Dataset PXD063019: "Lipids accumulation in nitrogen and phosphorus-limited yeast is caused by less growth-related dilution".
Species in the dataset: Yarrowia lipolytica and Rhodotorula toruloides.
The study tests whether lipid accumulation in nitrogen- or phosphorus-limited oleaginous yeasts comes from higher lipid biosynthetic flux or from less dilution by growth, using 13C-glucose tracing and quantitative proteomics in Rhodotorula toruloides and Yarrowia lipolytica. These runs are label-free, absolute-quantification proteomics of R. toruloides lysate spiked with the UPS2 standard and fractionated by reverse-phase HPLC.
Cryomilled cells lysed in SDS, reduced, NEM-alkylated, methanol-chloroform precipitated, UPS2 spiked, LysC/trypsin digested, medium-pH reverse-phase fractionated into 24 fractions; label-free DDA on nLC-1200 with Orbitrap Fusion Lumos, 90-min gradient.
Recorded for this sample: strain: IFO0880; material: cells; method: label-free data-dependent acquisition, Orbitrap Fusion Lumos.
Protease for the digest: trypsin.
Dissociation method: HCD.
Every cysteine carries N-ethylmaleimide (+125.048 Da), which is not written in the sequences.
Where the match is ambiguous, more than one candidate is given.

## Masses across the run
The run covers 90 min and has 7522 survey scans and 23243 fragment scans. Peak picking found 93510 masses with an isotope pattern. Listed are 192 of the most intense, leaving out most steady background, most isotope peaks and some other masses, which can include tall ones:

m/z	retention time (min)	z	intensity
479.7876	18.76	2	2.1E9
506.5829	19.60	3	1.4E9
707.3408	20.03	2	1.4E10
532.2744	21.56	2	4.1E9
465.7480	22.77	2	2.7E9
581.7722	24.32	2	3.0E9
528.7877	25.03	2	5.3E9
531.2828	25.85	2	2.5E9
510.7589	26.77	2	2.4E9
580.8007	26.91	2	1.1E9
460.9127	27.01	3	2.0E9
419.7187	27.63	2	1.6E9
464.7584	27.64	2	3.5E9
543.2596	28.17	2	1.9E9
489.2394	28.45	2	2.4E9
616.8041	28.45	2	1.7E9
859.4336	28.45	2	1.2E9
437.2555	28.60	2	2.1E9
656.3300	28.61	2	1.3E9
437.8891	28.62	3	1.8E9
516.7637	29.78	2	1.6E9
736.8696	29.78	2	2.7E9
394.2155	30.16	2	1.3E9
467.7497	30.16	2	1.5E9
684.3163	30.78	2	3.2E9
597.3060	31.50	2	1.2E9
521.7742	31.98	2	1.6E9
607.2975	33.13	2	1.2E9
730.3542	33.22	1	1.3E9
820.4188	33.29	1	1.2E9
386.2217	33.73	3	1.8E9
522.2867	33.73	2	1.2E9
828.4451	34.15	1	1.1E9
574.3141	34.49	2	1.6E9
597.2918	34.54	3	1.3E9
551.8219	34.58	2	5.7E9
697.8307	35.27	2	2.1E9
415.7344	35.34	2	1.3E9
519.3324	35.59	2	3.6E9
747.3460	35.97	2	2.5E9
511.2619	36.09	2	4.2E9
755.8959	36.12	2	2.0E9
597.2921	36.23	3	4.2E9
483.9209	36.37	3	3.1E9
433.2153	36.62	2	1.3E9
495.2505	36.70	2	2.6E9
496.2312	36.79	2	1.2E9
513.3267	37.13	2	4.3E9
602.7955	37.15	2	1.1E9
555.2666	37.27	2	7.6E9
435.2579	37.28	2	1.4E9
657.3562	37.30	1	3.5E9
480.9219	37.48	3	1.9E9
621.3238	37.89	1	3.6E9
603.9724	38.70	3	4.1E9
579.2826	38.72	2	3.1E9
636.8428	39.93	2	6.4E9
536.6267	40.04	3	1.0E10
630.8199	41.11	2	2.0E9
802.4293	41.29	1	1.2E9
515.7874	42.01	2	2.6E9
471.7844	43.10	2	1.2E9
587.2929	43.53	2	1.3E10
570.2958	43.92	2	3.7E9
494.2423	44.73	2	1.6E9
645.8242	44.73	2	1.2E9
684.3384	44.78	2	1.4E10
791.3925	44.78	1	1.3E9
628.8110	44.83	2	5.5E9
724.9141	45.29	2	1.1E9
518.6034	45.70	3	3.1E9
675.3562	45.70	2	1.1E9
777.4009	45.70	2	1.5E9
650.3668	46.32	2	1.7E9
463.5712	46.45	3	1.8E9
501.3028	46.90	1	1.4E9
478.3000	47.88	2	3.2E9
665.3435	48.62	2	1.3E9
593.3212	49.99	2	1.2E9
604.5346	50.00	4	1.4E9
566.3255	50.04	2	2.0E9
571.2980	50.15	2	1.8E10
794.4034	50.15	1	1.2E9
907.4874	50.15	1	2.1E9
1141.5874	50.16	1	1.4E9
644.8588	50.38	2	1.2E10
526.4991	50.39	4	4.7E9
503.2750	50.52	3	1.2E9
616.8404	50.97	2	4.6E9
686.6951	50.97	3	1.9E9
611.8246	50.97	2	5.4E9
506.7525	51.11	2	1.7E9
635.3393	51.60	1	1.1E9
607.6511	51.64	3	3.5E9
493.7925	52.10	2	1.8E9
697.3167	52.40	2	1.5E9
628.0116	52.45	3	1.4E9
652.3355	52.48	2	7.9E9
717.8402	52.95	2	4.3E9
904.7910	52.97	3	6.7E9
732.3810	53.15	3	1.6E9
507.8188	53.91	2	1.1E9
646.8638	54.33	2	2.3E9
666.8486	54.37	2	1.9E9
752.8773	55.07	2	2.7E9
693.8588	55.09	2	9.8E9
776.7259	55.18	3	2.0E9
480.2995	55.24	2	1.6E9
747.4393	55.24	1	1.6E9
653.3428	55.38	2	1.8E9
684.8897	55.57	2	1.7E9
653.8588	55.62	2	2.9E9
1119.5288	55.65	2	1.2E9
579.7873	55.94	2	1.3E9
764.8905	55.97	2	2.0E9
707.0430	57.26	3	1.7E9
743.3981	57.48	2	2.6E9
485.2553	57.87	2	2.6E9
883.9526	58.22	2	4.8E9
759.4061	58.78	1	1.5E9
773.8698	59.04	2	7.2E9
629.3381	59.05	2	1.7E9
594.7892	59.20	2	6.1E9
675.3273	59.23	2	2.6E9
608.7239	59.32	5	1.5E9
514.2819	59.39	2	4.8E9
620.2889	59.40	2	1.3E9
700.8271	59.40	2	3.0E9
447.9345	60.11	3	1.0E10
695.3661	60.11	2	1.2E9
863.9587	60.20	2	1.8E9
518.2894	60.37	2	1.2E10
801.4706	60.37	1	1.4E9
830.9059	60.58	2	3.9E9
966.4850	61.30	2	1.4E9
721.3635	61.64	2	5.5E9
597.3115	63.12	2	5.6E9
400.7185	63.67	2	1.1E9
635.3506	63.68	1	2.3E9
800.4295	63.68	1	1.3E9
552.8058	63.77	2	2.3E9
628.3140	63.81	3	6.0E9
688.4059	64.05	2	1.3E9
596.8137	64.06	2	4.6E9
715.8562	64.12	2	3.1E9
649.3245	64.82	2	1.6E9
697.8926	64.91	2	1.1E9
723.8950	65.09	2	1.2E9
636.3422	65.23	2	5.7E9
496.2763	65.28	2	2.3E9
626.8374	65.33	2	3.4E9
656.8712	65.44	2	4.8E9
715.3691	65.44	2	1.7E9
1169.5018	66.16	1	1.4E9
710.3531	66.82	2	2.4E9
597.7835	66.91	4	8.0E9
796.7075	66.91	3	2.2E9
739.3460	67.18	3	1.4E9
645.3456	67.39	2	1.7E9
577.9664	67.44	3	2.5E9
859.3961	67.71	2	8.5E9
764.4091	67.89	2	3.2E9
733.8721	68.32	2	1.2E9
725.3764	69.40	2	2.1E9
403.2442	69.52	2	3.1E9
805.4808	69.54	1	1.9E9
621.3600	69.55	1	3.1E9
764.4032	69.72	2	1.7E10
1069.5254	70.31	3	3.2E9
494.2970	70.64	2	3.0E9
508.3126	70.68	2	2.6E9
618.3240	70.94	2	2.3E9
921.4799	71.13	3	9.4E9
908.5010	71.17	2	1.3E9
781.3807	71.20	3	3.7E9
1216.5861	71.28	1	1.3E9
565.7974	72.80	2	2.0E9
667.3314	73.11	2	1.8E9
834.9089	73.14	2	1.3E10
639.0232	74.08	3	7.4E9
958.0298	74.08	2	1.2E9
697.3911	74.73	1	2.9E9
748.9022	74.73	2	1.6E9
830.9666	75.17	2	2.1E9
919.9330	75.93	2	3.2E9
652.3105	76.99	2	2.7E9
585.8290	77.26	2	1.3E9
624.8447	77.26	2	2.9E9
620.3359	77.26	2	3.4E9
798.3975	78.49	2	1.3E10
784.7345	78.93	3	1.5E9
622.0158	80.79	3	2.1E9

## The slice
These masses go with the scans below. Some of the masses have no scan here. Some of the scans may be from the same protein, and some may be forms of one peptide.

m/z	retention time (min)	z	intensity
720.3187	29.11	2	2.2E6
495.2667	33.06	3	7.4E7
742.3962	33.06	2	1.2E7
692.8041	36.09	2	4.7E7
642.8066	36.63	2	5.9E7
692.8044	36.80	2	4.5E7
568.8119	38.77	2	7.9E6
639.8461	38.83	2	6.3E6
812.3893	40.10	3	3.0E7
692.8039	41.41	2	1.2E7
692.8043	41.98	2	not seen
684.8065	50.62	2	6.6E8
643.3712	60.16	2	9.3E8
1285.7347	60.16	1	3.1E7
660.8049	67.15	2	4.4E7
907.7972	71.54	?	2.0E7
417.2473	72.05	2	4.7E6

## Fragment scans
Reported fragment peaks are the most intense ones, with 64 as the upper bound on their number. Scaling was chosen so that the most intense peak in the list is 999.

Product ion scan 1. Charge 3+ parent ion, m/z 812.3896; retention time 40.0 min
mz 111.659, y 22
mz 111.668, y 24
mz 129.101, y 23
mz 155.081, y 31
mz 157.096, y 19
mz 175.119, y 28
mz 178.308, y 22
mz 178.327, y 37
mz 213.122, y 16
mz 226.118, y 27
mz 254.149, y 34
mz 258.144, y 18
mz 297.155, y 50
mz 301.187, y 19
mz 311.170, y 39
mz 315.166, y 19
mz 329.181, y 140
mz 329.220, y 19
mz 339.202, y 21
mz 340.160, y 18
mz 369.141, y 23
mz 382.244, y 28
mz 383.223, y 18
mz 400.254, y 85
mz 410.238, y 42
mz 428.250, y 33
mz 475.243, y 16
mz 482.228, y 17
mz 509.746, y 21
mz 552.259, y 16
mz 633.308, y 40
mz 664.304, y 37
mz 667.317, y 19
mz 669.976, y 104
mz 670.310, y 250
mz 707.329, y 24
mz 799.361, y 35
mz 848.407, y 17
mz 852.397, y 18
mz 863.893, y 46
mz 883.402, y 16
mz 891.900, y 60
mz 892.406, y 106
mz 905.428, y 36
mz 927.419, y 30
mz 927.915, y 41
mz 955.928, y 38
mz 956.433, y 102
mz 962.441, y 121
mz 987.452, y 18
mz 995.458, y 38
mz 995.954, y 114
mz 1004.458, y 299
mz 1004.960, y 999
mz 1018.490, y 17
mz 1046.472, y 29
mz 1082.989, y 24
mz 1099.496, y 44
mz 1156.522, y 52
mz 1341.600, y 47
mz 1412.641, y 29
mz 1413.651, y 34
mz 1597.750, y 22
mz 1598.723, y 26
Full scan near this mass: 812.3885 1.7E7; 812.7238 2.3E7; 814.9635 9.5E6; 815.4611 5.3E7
Matched peaks: y1 +R 175.119 | y3 +NW 475.243 | y5 +SA 633.308 | y8 +GSA 848.407 | y9 +G 905.428 | y10 +G 962.441 | y11 +H 1099.496 | y12 +G 1156.522 | y14 +GQ 1341.600 | y15 +A 1412.641 | y17^2+ +GQ 799.361 | y20^2+ +GGA 891.900 | y21^2+ +A 927.419 | y22^2+ +G 955.928 | y23^2+ +P 1004.458 | b4 329.181 | b5 +V 428.250 | y23-18^2+ 995.458 | y23-17^2+ 995.954 | b3-18 254.149 | b4-18 311.170 | b5-18 410.238 | a4 301.187 | a5 400.254 | internal PGA 226.118 | internal SIG 258.144 | internal PGAGG 340.160 | y20^2+ iso1 892.406 | y21^2+ iso1 927.915 | y15 iso1 1413.651
Top candidate: ASIGVPGAGGAGQAGQGHGGGSASANWR (prob. 0.99)
Source protein: RNA-binding protein VTS1 (FGENESH: predicted gene_18.87, A0A0K3CSR7)

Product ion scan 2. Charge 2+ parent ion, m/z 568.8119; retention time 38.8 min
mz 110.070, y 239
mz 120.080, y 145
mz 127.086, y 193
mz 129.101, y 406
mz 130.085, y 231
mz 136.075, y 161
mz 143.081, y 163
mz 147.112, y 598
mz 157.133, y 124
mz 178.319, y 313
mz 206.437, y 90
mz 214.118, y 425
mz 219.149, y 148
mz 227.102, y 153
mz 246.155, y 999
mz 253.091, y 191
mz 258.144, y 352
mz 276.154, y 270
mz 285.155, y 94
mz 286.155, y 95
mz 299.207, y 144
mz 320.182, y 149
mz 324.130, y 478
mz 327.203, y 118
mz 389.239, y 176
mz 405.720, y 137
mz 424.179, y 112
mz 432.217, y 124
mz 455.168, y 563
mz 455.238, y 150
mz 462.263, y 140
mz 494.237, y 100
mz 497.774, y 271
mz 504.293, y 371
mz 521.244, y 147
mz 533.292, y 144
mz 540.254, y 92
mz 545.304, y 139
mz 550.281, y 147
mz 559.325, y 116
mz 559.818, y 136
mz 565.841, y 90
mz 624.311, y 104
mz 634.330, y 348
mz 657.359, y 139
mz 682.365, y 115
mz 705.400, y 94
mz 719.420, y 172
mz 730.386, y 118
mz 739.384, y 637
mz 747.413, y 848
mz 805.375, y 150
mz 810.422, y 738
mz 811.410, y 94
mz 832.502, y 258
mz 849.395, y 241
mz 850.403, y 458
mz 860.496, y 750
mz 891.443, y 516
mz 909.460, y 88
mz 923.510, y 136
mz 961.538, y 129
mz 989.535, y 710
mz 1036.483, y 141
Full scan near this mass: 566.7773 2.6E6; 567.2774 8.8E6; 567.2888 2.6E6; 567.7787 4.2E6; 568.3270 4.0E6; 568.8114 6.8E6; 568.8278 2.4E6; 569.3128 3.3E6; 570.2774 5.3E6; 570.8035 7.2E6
Matched peaks: y2 +AR 246.155 | y4 +AD 432.217 | y5 +L 545.304 | y6 +H 682.365 | y7 +G 739.384 | y8 +A 810.422 | y8^2+ 405.720 | y9 +I 923.510 | y9^2+ 462.263 | y10^2+ +A 497.774 | y11^2+ +A 533.292 | b2 +AA 143.081 | b3 +A 214.118 | b4 +I 327.203 | b8 705.400 | a4 299.207 | prec-18^2+ 559.818 | immonium H 110.070
Top candidate: AAAIAGHLADAR (prob. 0.99)
Source protein: 3-isopropylmalate dehydratase (RHTO0S_05e03884g, A0A061B0H7)

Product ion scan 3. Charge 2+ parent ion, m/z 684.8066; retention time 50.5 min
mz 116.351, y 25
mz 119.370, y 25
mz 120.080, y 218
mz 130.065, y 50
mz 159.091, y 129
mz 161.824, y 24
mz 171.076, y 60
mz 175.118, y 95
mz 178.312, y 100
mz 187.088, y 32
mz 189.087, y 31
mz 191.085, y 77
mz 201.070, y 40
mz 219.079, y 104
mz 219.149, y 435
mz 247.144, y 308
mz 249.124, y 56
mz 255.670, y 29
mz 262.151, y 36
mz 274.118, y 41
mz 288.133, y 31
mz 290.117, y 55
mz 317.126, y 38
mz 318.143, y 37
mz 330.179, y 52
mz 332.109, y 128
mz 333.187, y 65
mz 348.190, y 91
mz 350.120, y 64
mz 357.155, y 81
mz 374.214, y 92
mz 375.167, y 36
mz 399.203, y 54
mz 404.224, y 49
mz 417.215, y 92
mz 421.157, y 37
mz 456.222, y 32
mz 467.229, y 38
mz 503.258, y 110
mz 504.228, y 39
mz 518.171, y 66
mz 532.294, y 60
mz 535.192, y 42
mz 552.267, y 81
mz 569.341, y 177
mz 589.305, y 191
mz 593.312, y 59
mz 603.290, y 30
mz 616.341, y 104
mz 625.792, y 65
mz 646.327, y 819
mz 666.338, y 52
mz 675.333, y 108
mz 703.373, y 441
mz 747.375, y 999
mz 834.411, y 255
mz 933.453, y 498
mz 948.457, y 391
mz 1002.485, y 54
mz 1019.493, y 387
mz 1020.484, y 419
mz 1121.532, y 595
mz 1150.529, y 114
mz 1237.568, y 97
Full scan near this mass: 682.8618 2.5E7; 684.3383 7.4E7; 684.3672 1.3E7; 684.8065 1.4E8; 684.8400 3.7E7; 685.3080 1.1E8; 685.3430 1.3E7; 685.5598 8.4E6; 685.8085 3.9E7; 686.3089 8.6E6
Matched peaks: y1 +R 175.118 | y4 +AGA 374.214 | y5 +E 503.258 | y6 +I 616.341 | y7 +S 703.373 | y8 +M 834.411 | y9 +N 948.457 | y10 +A 1019.493 | y11 +M 1150.529 | y12 +S 1237.568 | b2 +MS 219.079 | b3 +M 350.120 | b4 +A 421.157 | b2-18 201.070 | b3-18 332.109 | b5-17 518.171 | a2 191.085 | internal SMA 290.117 | internal MAN 317.126
Top candidate: MSMANMSIEAGAR (prob. 0.99)
Source protein: 3-isopropylmalate dehydratase (RHTO0S_05e03884g, A0A061B0H7)
Likely also present: VFTSWTGGGAAASR (2+), giving b2 247.144 | y2 262.151 | y3 333.187 | b3 348.190 | y4 404.224 | y7 589.305 | y8 646.327 | y9 747.375 | y10 933.453 | y11 1020.484 | y12 1121.532

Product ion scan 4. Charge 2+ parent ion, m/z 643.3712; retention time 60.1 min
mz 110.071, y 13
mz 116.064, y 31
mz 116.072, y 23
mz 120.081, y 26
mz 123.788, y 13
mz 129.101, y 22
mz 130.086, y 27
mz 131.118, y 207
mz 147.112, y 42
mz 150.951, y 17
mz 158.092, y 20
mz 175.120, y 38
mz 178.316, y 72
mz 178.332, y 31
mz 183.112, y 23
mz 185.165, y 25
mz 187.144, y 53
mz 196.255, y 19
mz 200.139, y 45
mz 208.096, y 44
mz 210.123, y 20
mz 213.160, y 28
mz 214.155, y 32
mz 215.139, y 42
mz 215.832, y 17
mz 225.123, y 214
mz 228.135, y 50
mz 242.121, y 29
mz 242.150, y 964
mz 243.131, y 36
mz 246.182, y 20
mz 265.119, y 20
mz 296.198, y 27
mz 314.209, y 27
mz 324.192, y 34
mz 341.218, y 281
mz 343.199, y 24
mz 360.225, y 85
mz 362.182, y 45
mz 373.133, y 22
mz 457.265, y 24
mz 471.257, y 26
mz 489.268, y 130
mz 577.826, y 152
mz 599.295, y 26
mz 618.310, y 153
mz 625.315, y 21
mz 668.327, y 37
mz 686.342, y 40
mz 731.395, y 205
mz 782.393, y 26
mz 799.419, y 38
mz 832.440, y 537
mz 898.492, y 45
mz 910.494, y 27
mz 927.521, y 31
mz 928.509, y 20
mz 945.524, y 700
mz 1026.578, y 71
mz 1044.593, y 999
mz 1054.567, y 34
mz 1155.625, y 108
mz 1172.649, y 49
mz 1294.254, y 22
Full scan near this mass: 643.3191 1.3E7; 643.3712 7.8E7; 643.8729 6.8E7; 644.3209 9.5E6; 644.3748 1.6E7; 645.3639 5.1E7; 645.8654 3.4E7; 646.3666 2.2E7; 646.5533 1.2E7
Matched peaks: y1 +K 147.112 | y2 +V 246.182 | y3 +N 360.225 | y4 +E 489.268 | y5 +E 618.310 | y6 +L 731.395 | y7 +T 832.440 | y8 +L 945.524 | y9 +V 1044.593 | y10 +Q 1172.649 | b2 +IQ 242.150 | b3 +V 341.218 | y1-18 129.101 | y1-17 130.086 | y3-17 343.199 | y4-18 471.257 | y8-18 927.521 | y8-17 928.509 | y9-18 1026.578 | y10-17 1155.625 | y10-18^2+ 577.826 | b2-17 225.123 | b3-17 324.192 | a2 214.155 | internal VL-28 185.165 | internal LT-28 187.144 | internal QV-28 200.139 | internal VL 213.160 | internal LT 215.139 | internal QV 228.135 | internal VLT-18 296.198 | internal VLT 314.209 | internal EEN 373.133 | internal LTLE 457.265
Top candidate: IQVLTLEENVK (prob. 0.99)
Source protein: 3-isopropylmalate dehydratase (RHTO0S_05e03884g, A0A061B0H7)

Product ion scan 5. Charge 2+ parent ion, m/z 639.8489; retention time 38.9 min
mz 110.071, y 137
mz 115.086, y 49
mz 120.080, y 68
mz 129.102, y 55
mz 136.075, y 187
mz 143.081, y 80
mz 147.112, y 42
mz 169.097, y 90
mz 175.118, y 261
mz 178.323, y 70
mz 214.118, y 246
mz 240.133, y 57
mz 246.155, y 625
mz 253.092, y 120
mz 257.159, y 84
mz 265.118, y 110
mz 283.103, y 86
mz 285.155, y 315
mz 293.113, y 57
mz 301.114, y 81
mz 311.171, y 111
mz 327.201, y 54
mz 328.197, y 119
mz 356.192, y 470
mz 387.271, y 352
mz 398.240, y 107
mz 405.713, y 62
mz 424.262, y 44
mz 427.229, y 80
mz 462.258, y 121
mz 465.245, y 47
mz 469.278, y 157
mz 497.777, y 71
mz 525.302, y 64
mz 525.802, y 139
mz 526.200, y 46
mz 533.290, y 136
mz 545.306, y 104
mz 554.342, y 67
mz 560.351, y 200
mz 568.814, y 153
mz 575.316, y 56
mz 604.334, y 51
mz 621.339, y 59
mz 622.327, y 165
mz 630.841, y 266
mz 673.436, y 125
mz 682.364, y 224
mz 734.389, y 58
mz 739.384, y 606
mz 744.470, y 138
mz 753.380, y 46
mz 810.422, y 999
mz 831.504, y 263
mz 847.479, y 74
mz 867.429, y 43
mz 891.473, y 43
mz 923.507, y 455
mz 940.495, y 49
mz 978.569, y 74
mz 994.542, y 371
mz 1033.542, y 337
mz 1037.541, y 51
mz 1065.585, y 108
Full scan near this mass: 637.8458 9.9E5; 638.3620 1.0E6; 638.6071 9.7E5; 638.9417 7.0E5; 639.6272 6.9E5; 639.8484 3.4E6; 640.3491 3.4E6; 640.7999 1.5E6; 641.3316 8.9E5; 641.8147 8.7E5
Against scan 2, the neutral mass is about 142.07 Da heavier. Shared peaks include scan 2's y6, y7, y8, y8^2+, y9, y9^2+, y10^2+ and y11^2+. Moved by the same mass: scan 2's b4 to 469.278 (b6 here), b8 to 847.479 (b10 here).
Matched peaks: y1 +R 175.118 | y2 +A 246.155 | y5 +LAD 545.306 | y6 +H 682.364 | y7 +G 739.384 | y8 +A 810.422 | y8^2+ 405.713 | y9 +I 923.507 | y9^2+ 462.258 | y10 +A 994.542 | y10^2+ 497.777 | y11 +A 1065.585 | y11^2+ 533.290 | y12^2+ +A 568.814 | y13^2+ +A 604.334 | b2 +AA 143.081 | b3 +A 214.118 | b4 +A 285.155 | b5 +A 356.192 | b6 +I 469.278 | b9 +AGH 734.389 | b10 +L 847.479 | b12 +AD 1033.542 | a2 115.086 | a4 257.159 | a5 328.197 | prec-18^2+ 630.841 | internal AAAI 327.201 | immonium H 110.071
Top candidate: AAAAAIAGHLADAR (prob. 0.99)
Source protein: 3-isopropylmalate dehydratase (RHTO0S_05e03884g, A0A061B0H7)

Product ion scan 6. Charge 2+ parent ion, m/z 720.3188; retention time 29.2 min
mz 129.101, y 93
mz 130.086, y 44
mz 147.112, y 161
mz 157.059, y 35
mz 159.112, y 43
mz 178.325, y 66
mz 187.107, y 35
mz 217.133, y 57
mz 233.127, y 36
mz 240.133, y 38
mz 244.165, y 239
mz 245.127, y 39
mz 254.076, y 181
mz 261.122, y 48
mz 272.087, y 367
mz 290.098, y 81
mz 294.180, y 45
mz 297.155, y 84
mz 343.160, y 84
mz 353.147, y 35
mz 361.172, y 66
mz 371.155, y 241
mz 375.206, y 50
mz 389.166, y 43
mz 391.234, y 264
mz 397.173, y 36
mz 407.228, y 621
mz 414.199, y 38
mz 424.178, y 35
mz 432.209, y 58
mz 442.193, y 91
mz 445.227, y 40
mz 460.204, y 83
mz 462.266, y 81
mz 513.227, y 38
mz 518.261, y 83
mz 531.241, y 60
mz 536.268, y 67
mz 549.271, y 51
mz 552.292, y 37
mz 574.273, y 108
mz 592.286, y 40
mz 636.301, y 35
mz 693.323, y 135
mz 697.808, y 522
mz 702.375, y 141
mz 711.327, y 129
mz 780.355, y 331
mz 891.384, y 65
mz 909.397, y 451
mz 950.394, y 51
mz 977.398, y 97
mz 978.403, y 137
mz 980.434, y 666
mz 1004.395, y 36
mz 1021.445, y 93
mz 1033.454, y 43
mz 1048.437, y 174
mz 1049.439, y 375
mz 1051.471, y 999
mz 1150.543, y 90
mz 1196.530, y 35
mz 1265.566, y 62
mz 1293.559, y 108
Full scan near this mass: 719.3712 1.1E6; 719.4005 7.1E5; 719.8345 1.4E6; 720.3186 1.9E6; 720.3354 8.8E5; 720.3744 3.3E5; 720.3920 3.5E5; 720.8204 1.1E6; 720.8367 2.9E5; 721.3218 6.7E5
Matched peaks: y1 +K 147.112 | y2 +P 244.165 | y3 +M 375.206 | y5 +SS 549.271 | y6 +S 636.301 | y7 +G 693.323 | y8 +S 780.355 | y9 +E 909.397 | y10 +A 980.434 | y11 +A 1051.471 | y12 +V 1150.543 | b3 +N(deam)SS 290.098 | b4 +V 389.166 | b5 +A 460.204 | b6 +A 531.241 | b11 978.403 | y1-18 129.101 | y1-17 130.086 | y11-18 1033.454 | b3-18 272.087 | b4-18 371.155 | b5-18 442.193 | b6-18 513.227 | a4 361.172 | a5 432.209 | internal SV-28 159.112 | internal SV 187.107
Top candidate: N(deam)SSVAAESGSSSMPK (prob. 0.99)
Source protein: RNA-binding protein VTS1 (FGENESH: predicted gene_18.87, A0A0K3CSR7)

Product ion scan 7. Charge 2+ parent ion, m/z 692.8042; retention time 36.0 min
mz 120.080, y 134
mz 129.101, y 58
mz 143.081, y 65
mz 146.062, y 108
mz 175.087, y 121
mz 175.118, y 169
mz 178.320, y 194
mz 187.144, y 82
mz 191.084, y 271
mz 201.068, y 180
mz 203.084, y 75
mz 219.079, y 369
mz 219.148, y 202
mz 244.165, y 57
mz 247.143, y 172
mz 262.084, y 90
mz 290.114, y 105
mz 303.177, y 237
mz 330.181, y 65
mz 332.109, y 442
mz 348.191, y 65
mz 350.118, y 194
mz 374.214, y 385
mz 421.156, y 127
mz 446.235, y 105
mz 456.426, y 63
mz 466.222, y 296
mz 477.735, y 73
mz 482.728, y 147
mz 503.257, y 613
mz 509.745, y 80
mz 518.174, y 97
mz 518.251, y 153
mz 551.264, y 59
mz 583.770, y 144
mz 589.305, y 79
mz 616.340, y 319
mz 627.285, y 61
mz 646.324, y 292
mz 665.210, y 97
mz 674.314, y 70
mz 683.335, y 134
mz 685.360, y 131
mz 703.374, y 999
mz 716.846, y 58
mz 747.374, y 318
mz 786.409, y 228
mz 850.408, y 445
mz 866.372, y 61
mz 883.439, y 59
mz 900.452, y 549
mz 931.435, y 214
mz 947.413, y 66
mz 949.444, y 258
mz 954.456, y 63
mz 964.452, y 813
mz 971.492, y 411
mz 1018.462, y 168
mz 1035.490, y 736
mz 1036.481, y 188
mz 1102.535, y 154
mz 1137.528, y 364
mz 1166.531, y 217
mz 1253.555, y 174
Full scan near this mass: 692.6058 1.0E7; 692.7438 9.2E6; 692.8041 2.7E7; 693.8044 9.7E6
Relative to scan 3, the neutral mass is about 16.00 Da heavier. The peaks in common include that scan's b2, b3, b4, y1, y4, y5, y6 and y7. Shifted by that mass: that scan's y8 to 850.408, y9 to 964.452, y10 to 1035.490, y11 to 1166.531, y12 to 1253.555.
Matched peaks: y1 +R 175.118 | y3 +GA 303.177 | y4 +A 374.214 | y5 +E 503.257 | y6 +I 616.340 | y7 +S 703.374 | y8 +M(ox) 850.408 | y9 +N 964.452 | y9^2+ 482.728 | y10 +A 1035.490 | y10^2+ 518.251 | y11 +M 1166.531 | y11^2+ 583.770 | y12 +S 1253.555 | y12^2+ 627.285 | b2 +MS 219.079 | b3 +M 350.118 | b4 +A 421.156 | y7-18 685.360 | y8-64 786.409 | y9-64 900.452 | y10-64 971.492 | y10-17 1018.462 | y11-64 1102.535 | b2-18 201.068 | b3-18 332.109 | b5-17 518.174 | b6-17 665.210 | a2 191.084 | internal MA 203.084 | internal NM(ox) 262.084 | internal SMA 290.114
Top candidate: MSMANM(ox)SIEAGAR (prob. 0.99)
Source protein: 3-isopropylmalate dehydratase (RHTO0S_05e03884g, A0A061B0H7)

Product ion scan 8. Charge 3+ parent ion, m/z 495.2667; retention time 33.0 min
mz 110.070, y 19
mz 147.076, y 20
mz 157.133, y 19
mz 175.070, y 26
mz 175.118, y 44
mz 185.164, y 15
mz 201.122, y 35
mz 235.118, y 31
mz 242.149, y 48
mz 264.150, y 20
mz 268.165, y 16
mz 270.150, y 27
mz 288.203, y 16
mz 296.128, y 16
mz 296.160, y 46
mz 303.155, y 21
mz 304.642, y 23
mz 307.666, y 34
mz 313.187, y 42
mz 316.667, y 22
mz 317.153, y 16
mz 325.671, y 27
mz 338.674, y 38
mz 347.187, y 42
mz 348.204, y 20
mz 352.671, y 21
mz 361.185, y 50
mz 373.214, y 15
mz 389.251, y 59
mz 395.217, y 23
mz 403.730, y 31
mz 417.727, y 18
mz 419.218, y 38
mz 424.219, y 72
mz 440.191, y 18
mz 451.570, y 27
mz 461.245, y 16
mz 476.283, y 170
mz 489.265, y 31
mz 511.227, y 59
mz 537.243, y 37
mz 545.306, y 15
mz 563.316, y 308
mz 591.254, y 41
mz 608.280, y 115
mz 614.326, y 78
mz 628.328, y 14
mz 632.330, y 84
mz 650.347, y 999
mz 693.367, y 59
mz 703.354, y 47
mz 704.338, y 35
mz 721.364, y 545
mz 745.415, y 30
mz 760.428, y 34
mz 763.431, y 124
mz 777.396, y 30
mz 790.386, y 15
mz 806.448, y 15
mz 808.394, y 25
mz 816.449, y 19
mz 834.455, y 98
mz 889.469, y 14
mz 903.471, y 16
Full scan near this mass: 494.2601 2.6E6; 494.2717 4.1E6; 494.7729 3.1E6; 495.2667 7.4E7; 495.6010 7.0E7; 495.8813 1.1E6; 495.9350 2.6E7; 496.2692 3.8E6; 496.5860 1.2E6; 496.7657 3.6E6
Matched peaks: y1 +R 175.118 | y2 +L 288.203 | y3 +T 389.251 | y4 +S 476.283 | y5 +S 563.316 | y6 +S 650.347 | y7 +L 763.431 | b3 +LPH 348.204 | b6^2+ +SSQ 325.671 | b7 +A 721.364 | b7^2+ 361.185 | b8 +L 834.455 | b8^2+ 417.727 | b9^2+ +S 461.245 | y5-18 545.306 | y6-18 632.330 | y7-18 745.415 | y7-18^2+ 373.214 | y12-18^2+ 628.328 | b6-17^2+ 317.153 | b7-18 703.354 | b7-17 704.338 | b7-17^2+ 352.671 | b9-18 903.471 | a7 693.367 | a8 806.448 | prec-18^3+ 489.265 | internal SS-28 147.076 | internal SS 175.070 | internal LS 201.122 | internal PH 235.118 | internal QAL 313.187 | internal HSSQ 440.191 | internal PHSSQ 537.243 | internal PHSSQA 608.280 | immonium H 110.070
Top candidate: LPHSSQALSSSTLR (prob. 0.99)
Source protein: BY PROTMAP: gi|472582038|gb|EMS19740.1| phenazine biosynthesis PhzC/PhzF family protein [Rhodosporidium toruloides NP11] gi|647394371|emb|CDR35600.1| RHTO0S01e02982g1_1 [Rhodosporidium toruloides] (FGENESH: predicted gene_10.225, A0A0K3CLE8)

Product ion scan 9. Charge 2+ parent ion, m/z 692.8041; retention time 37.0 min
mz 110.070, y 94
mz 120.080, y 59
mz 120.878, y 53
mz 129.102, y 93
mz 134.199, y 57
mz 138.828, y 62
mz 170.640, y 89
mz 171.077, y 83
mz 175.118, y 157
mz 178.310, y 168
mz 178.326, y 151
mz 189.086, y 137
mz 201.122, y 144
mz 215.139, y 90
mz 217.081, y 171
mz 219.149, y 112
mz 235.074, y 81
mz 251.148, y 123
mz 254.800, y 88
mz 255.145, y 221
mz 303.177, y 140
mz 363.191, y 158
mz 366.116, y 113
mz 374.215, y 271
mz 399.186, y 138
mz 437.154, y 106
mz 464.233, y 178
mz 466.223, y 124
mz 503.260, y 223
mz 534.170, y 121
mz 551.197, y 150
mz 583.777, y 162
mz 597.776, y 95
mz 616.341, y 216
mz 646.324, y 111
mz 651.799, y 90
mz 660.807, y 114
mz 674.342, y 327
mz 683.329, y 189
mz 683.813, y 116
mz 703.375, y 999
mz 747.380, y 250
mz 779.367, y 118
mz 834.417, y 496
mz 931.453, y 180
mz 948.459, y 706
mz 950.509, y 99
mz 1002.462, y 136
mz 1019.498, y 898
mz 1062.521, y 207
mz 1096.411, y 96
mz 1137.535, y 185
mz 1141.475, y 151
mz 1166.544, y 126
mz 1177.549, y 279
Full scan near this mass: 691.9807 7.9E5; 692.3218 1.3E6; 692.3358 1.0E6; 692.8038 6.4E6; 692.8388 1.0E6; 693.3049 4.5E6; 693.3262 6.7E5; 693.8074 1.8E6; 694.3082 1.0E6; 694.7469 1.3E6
The same precursor as scan 7. A modification may sit on another residue here, which would move the fragments between the two sites. The peaks in common include scan 7's y1, y3, y4, y5, y6 and y7.
Matched peaks: y1 +R 175.118 | y3 +GA 303.177 | y4 +A 374.215 | y5 +E 503.260 | y6 +I 616.341 | y7 +S 703.375 | y8 +M 834.417 | y9 +N 948.459 | y10 +A 1019.498 | b2 +M(ox)S 235.074 | b3 +M 366.116 | b4 +A 437.154 | b5 +N 551.197 | y9-17^2+ 466.223 | y10-17 1002.462 | b2-64 171.077 | b5-17 534.170 | prec-64^2+ 660.807 | internal SI 201.122
Top candidate: M(ox)SMANMSIEAGAR (prob. 0.65); alternatively MSM(ox)ANMSIEAGAR (prob. 0.30)
Same sequence; the site is what is uncertain.
Source protein: 3-isopropylmalate dehydratase (RHTO0S_05e03884g, A0A061B0H7)

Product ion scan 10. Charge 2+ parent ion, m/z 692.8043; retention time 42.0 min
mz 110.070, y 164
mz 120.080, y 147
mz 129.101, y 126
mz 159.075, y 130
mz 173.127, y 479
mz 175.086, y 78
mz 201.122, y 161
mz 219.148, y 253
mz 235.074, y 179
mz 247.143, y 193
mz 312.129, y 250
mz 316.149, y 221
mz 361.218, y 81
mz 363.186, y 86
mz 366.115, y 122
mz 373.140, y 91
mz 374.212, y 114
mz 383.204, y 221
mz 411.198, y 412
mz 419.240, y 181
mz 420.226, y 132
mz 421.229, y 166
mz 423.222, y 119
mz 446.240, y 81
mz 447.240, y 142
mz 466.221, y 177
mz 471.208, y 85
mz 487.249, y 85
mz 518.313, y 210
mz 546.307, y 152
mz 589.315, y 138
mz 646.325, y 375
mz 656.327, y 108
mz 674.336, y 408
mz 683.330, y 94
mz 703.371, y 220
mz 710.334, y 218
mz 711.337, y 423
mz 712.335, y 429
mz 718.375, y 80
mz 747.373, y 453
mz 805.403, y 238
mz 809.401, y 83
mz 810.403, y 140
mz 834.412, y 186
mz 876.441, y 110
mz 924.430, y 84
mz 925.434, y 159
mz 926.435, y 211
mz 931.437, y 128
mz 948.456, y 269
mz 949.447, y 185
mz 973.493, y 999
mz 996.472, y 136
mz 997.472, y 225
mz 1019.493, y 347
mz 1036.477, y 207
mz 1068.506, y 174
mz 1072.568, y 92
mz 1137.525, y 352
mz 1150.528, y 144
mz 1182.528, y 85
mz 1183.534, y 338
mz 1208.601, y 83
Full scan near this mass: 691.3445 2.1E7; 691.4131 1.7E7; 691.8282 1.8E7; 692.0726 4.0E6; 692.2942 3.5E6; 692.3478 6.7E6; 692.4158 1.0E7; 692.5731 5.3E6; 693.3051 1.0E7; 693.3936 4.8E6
Against scan 3, the neutral mass is about 16.00 Da heavier. The peaks in common include that scan's y4, y7, y8, y9, y10 and y11. Moved by the same mass: scan 3's b2 to 235.074, b3 to 366.115.
Matched peaks: y4 374.212 | y7 +SIE 703.371 | y8 +M 834.412 | y9 +N 948.456 | y10 +A 1019.493 | y11 +M 1150.528 | b2 +M(ox)S 235.074 | b3 +M 366.115 | y9-17 931.437 | y9-17^2+ 466.221
Top candidate: M(ox)SMANMSIEAGAR (prob. 0.90)
Source protein: 3-isopropylmalate dehydratase (RHTO0S_05e03884g, A0A061B0H7)

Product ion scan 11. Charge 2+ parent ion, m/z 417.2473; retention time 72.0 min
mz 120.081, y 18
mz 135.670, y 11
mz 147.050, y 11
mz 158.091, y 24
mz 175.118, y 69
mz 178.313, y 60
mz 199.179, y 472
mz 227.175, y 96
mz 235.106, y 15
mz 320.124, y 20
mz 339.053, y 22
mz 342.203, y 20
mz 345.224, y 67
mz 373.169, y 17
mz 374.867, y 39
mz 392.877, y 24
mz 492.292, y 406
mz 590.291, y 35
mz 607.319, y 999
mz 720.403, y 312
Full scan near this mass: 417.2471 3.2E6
Matched peaks: y1 +R 175.118 | y3 +GI 345.224 | y4 +F 492.292 | y5 +D 607.319 | y6 +L 720.403 | b2 +LL 227.175 | b3 +D 342.203 | y1-17 158.091 | y5-17 590.291 | a2 199.179 | internal DFG 320.124 | immonium F 120.081
Top candidate: LLDFGIR (prob. 0.99)
Source protein: 3-isopropylmalate dehydratase (RHTO0S_05e03884g, A0A061B0H7)

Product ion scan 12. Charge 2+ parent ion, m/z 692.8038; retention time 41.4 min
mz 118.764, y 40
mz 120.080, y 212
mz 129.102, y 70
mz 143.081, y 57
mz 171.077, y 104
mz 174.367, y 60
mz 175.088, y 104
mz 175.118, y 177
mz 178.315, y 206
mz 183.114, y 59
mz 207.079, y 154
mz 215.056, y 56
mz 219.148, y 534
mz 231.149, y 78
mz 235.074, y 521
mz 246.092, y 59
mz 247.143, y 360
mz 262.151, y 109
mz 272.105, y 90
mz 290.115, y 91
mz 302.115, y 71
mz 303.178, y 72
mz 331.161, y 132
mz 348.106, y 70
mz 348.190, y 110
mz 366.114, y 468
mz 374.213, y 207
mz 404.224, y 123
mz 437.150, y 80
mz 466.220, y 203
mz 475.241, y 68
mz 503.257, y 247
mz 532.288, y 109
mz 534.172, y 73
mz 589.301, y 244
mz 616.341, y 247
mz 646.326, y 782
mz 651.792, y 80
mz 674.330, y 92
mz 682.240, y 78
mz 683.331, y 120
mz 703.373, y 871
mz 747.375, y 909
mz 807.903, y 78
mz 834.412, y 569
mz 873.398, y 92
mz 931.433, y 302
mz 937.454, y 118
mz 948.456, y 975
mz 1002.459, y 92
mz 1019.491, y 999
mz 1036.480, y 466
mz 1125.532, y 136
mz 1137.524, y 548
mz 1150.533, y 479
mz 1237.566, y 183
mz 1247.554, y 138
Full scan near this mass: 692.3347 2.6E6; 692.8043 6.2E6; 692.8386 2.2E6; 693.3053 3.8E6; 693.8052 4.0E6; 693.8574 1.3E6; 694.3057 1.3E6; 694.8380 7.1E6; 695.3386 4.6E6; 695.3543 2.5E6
The same precursor as scan 7, but 5 min later. A modification may sit on another residue here, which would move the fragments between the two sites. Shared peaks include that scan's y1, y3, y4, y5, y6 and y7.
Matched peaks: y1 +R 175.118 | y3 +GA 303.178 | y4 +A 374.213 | y5 +E 503.257 | y6 +I 616.341 | y7 +S 703.373 | y8 +M 834.412 | y9 +N 948.456 | y10 +A 1019.491 | y11 +M 1150.533 | y12 +S 1237.566 | b2 +M(ox)S 235.074 | b3 +M 366.114 | b4 +A 437.150 | b6 +NM 682.240 | y9-17 931.433 | y9-17^2+ 466.220 | y10-17 1002.459 | b2-64 171.077 | b3-64 302.115 | b3-18 348.106 | b5-17 534.172 | a2 207.079 | internal NM 246.092 | internal SMA-18 272.105 | internal SMA 290.115
Top candidate: M(ox)SMANMSIEAGAR (prob. 0.99)
Source protein: 3-isopropylmalate dehydratase (RHTO0S_05e03884g, A0A061B0H7)

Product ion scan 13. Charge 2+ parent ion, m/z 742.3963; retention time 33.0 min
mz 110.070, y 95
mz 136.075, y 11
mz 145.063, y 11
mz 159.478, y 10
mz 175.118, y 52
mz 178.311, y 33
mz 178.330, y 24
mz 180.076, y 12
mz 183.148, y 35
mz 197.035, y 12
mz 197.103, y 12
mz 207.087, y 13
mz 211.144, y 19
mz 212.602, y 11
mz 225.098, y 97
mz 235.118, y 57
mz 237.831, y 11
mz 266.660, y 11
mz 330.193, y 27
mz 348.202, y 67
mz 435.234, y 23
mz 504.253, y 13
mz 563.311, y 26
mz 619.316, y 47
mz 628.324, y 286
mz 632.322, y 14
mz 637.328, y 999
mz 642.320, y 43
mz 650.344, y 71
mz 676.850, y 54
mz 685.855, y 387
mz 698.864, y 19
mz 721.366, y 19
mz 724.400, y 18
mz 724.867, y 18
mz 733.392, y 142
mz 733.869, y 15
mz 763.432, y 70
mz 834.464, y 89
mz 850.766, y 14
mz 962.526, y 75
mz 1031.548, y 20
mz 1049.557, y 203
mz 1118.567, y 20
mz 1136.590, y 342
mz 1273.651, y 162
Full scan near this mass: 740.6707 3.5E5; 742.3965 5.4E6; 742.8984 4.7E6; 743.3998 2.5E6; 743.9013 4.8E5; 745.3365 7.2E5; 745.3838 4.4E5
The same neutral mass as scan 8, in a different charge state and at about the same time. Shared peaks include scan 8's b3, b7, y1, y5, y6 and y7.
Matched peaks: y1 +R 175.118 | y5 563.311 | y6 +S 650.344 | y7 +L 763.432 | y8 +A 834.464 | y9 +Q 962.526 | y10 +S 1049.557 | y11 +S 1136.590 | y12 +H 1273.651 | y12^2+ 637.328 | y13^2+ +P 685.855 | b2 +LP 211.144 | b3 +H 348.202 | b4 +S 435.234 | b7 +SQA 721.366 | y10-18 1031.548 | y11-18 1118.567 | y12-18^2+ 628.324 | y13-18^2+ 676.850 | b3-18 330.193 | b5-18 504.253 | b6-18 632.322 | a2 183.148 | prec-18^2+ 733.392 | internal HS-28 197.103 | internal HS-18 207.087 | internal HS 225.098 | internal PH 235.118 | immonium H 110.070
Top candidate: LPHSSQALSSSTLR (prob. 0.99)
Source protein: BY PROTMAP: gi|472582038|gb|EMS19740.1| phenazine biosynthesis PhzC/PhzF family protein [Rhodosporidium toruloides NP11] gi|647394371|emb|CDR35600.1| RHTO0S01e02982g1_1 [Rhodosporidium toruloides] (FGENESH: predicted gene_10.225, A0A0K3CLE8)

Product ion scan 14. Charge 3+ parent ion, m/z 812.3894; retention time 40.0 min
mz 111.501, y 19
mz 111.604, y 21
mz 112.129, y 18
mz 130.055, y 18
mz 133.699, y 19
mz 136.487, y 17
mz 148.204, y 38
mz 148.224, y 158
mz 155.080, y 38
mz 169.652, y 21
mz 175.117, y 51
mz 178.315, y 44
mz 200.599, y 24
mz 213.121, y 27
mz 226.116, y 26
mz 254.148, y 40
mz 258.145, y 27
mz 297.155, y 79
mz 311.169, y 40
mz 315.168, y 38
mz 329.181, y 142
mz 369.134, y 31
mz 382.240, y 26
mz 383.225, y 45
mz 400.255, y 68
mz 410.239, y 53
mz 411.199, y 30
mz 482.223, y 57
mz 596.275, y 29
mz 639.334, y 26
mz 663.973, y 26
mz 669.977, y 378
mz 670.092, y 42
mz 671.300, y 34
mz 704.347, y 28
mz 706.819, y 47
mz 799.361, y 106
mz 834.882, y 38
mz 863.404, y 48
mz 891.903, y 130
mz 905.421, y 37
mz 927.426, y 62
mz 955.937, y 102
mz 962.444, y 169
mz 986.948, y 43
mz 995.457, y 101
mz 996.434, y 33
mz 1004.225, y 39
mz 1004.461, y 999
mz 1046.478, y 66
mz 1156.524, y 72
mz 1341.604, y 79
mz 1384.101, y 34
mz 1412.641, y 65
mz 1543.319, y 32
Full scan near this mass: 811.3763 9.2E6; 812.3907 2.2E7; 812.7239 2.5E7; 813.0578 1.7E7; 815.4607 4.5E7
The same precursor as scan 1 and at about the same time. The peaks in common include scan 1's y12, y14, y15, y17^2+, y20^2+, y21^2+, y22^2+ and y23^2+.
Matched peaks: y1 +R 175.117 | y6 704.347 | y9 +GGS 905.421 | y10 +G 962.444 | y12 +GH 1156.524 | y14 +GQ 1341.604 | y14^2+ 671.300 | y15 +A 1412.641 | y15^2+ 706.819 | y17^2+ +GQ 799.361 | y18^2+ +A 834.882 | y20^2+ +GG 891.903 | y21^2+ +A 927.426 | y22^2+ +G 955.937 | y23^2+ +P 1004.461 | b4 329.181 | y23-18^2+ 995.457 | b3-18 254.148 | b4-18 311.169 | b5-18 410.239 | internal PG 155.080 | internal SIG 258.145 | internal PGAGGA 411.199
Top candidate: ASIGVPGAGGAGQAGQGHGGGSASANWR (prob. 0.99)
Source protein: RNA-binding protein VTS1 (FGENESH: predicted gene_18.87, A0A0K3CSR7)

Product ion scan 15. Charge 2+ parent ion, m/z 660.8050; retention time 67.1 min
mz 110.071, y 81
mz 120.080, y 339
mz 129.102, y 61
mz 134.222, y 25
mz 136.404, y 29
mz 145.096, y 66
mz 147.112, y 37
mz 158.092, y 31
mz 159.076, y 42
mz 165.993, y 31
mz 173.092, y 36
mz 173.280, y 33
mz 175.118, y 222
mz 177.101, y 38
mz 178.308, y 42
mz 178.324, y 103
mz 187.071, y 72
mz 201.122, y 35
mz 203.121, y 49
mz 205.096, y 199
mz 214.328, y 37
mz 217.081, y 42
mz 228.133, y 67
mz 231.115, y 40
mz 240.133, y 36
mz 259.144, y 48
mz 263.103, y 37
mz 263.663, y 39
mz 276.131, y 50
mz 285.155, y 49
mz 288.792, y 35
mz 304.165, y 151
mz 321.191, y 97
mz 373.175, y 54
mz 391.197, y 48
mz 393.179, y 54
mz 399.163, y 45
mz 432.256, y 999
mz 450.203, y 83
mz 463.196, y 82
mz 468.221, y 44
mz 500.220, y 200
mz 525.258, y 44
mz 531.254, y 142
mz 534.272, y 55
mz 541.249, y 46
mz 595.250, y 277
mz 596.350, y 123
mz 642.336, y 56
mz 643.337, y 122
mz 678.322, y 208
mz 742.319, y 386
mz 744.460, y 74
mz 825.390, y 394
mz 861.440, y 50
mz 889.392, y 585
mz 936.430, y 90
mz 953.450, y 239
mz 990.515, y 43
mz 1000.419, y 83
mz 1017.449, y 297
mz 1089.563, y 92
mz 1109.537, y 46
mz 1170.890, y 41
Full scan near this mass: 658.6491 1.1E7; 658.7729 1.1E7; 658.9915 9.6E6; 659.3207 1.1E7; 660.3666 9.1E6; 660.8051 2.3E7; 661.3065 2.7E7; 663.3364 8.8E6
Matched peaks: y1 +R 175.118 | y3 +TD 391.197 | y5 +GM(ox) 595.250 | y6 +F 742.319 | y7 +F 889.392 | y8 +Q 1017.449 | b2 +FG 205.096 | b3 +V 304.165 | y1-17 158.092 | y5-64 531.254 | y6-64 678.322 | y7-64 825.390 | y8-64 953.450 | y8-17 1000.419 | y8-18^2+ 500.220 | y10-64 1109.537 | a2 177.101 | internal GVQ 285.155 | immonium F 120.080
Top candidate: FGVQFFGM(ox)TDR (prob. 0.99)
Source protein: 3-isopropylmalate dehydratase (RHTO0S_05e03884g, A0A061B0H7)

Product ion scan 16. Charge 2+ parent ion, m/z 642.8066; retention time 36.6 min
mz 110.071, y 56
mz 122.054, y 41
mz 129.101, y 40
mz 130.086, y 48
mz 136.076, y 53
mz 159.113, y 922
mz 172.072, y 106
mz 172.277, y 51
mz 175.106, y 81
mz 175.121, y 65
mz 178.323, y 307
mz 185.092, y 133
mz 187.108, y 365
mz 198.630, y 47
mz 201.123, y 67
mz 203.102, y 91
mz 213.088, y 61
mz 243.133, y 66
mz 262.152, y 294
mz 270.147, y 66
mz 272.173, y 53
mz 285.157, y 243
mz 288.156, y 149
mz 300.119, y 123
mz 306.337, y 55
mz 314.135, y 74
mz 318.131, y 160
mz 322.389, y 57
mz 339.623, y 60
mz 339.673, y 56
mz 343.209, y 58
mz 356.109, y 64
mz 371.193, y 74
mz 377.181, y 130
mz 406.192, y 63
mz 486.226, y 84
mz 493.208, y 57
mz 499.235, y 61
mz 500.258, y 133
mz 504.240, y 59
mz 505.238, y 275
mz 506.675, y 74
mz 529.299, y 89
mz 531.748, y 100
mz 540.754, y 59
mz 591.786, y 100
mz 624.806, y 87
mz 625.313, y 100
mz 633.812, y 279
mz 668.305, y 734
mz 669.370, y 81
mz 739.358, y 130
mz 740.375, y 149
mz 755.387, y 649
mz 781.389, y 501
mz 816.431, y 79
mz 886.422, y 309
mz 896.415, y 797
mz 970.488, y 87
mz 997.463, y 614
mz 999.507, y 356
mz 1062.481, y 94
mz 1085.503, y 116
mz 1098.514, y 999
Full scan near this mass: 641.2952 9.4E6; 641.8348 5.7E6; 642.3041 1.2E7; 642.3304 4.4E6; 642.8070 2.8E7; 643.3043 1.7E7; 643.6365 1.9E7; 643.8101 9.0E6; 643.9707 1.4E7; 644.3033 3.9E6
Matched peaks: y1 +R 175.121 | y2 +S 262.152 | y3 +D 377.181 | y4 +Q 505.238 | y5 +Y 668.305 | y6 +I 781.389 | y7 +D 896.415 | y8 +T 997.463 | y8^2+ 499.235 | y9 +T 1098.514 | b2 +SV 187.108 | b3 +T 288.156 | b5 +TD 504.240 | y9-18^2+ 540.754 | b3-18 270.147 | b4-18 371.193 | b5-18 486.226 | a2 159.113 | prec-18^2+ 633.812 | internal TT-18 185.092 | internal VT 201.123 | internal TT 203.102 | internal TTD-18 300.119 | internal TTD 318.131 | immonium Y 136.076
Top candidate: SVTTDIYQDSR (prob. 0.99)
Source protein: RHTO0S01e06084g1_1 (RHTO0S_01e06084g, A0A061AF22)

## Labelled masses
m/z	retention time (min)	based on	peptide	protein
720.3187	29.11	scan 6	N(deam)SSVAAESGSSSMPK	RNA-binding protein VTS1 (A0A0K3CSR7)
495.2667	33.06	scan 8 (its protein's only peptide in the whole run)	LPHSSQALSSSTLR	BY PROTMAP: gi|472582038|gb|EMS19740.1| phenazine biosynthesis PhzC/PhzF family protein [Rhodosporidium toruloides NP11] gi|647394371|emb|CDR35600.1| RHTO0S01e02982g1_1 [Rhodosporidium toruloides] (A0A0K3CLE8) (rests on one peptide)
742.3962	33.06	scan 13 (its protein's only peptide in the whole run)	LPHSSQALSSSTLR	BY PROTMAP: gi|472582038|gb|EMS19740.1| phenazine biosynthesis PhzC/PhzF family protein [Rhodosporidium toruloides NP11] gi|647394371|emb|CDR35600.1| RHTO0S01e02982g1_1 [Rhodosporidium toruloides] (A0A0K3CLE8) (rests on one peptide)
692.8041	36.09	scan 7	MSMANM(ox)SIEAGAR	3-isopropylmalate dehydratase (A0A061B0H7)
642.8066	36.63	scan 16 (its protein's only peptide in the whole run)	SVTTDIYQDSR	RHTO0S01e06084g1_1 (A0A061AF22) (rests on one peptide)
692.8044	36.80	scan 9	M(ox)SMANMSIEAGAR (site uncertain)	3-isopropylmalate dehydratase (A0A061B0H7)
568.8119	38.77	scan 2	AAAIAGHLADAR	3-isopropylmalate dehydratase (A0A061B0H7)
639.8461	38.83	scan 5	AAAAAIAGHLADAR	3-isopropylmalate dehydratase (A0A061B0H7)
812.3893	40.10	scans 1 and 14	ASIGVPGAGGAGQAGQGHGGGSASANWR	RNA-binding protein VTS1 (A0A0K3CSR7)
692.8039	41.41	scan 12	M(ox)SMANMSIEAGAR	3-isopropylmalate dehydratase (A0A061B0H7)
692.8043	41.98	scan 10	M(ox)SMANMSIEAGAR	3-isopropylmalate dehydratase (A0A061B0H7)
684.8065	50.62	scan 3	MSMANMSIEAGAR	3-isopropylmalate dehydratase (A0A061B0H7)
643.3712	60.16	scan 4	IQVLTLEENVK	3-isopropylmalate dehydratase (A0A061B0H7)
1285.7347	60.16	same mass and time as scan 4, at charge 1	IQVLTLEENVK	3-isopropylmalate dehydratase (A0A061B0H7)
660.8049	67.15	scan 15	FGVQFFGM(ox)TDR	3-isopropylmalate dehydratase (A0A061B0H7)
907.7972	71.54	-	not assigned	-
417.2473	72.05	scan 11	LLDFGIR	3-isopropylmalate dehydratase (A0A061B0H7)

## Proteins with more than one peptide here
- Scans 1, 6 and 14: 2 peptides of RNA-binding protein VTS1 (FGENESH: predicted gene_18.87, A0A0K3CSR7). These scans cover residues 44-58 and 61-88 of its 895 residues.
- Scans 2, 3, 4, 5, 7, 9, 10, 11, 12 and 15: 6 peptides of 3-isopropylmalate dehydratase (RHTO0S_05e03884g, A0A061B0H7). These scans cover residues 89-99, 101-111, 225-237, 458-471 and 620-626 of its 751 residues.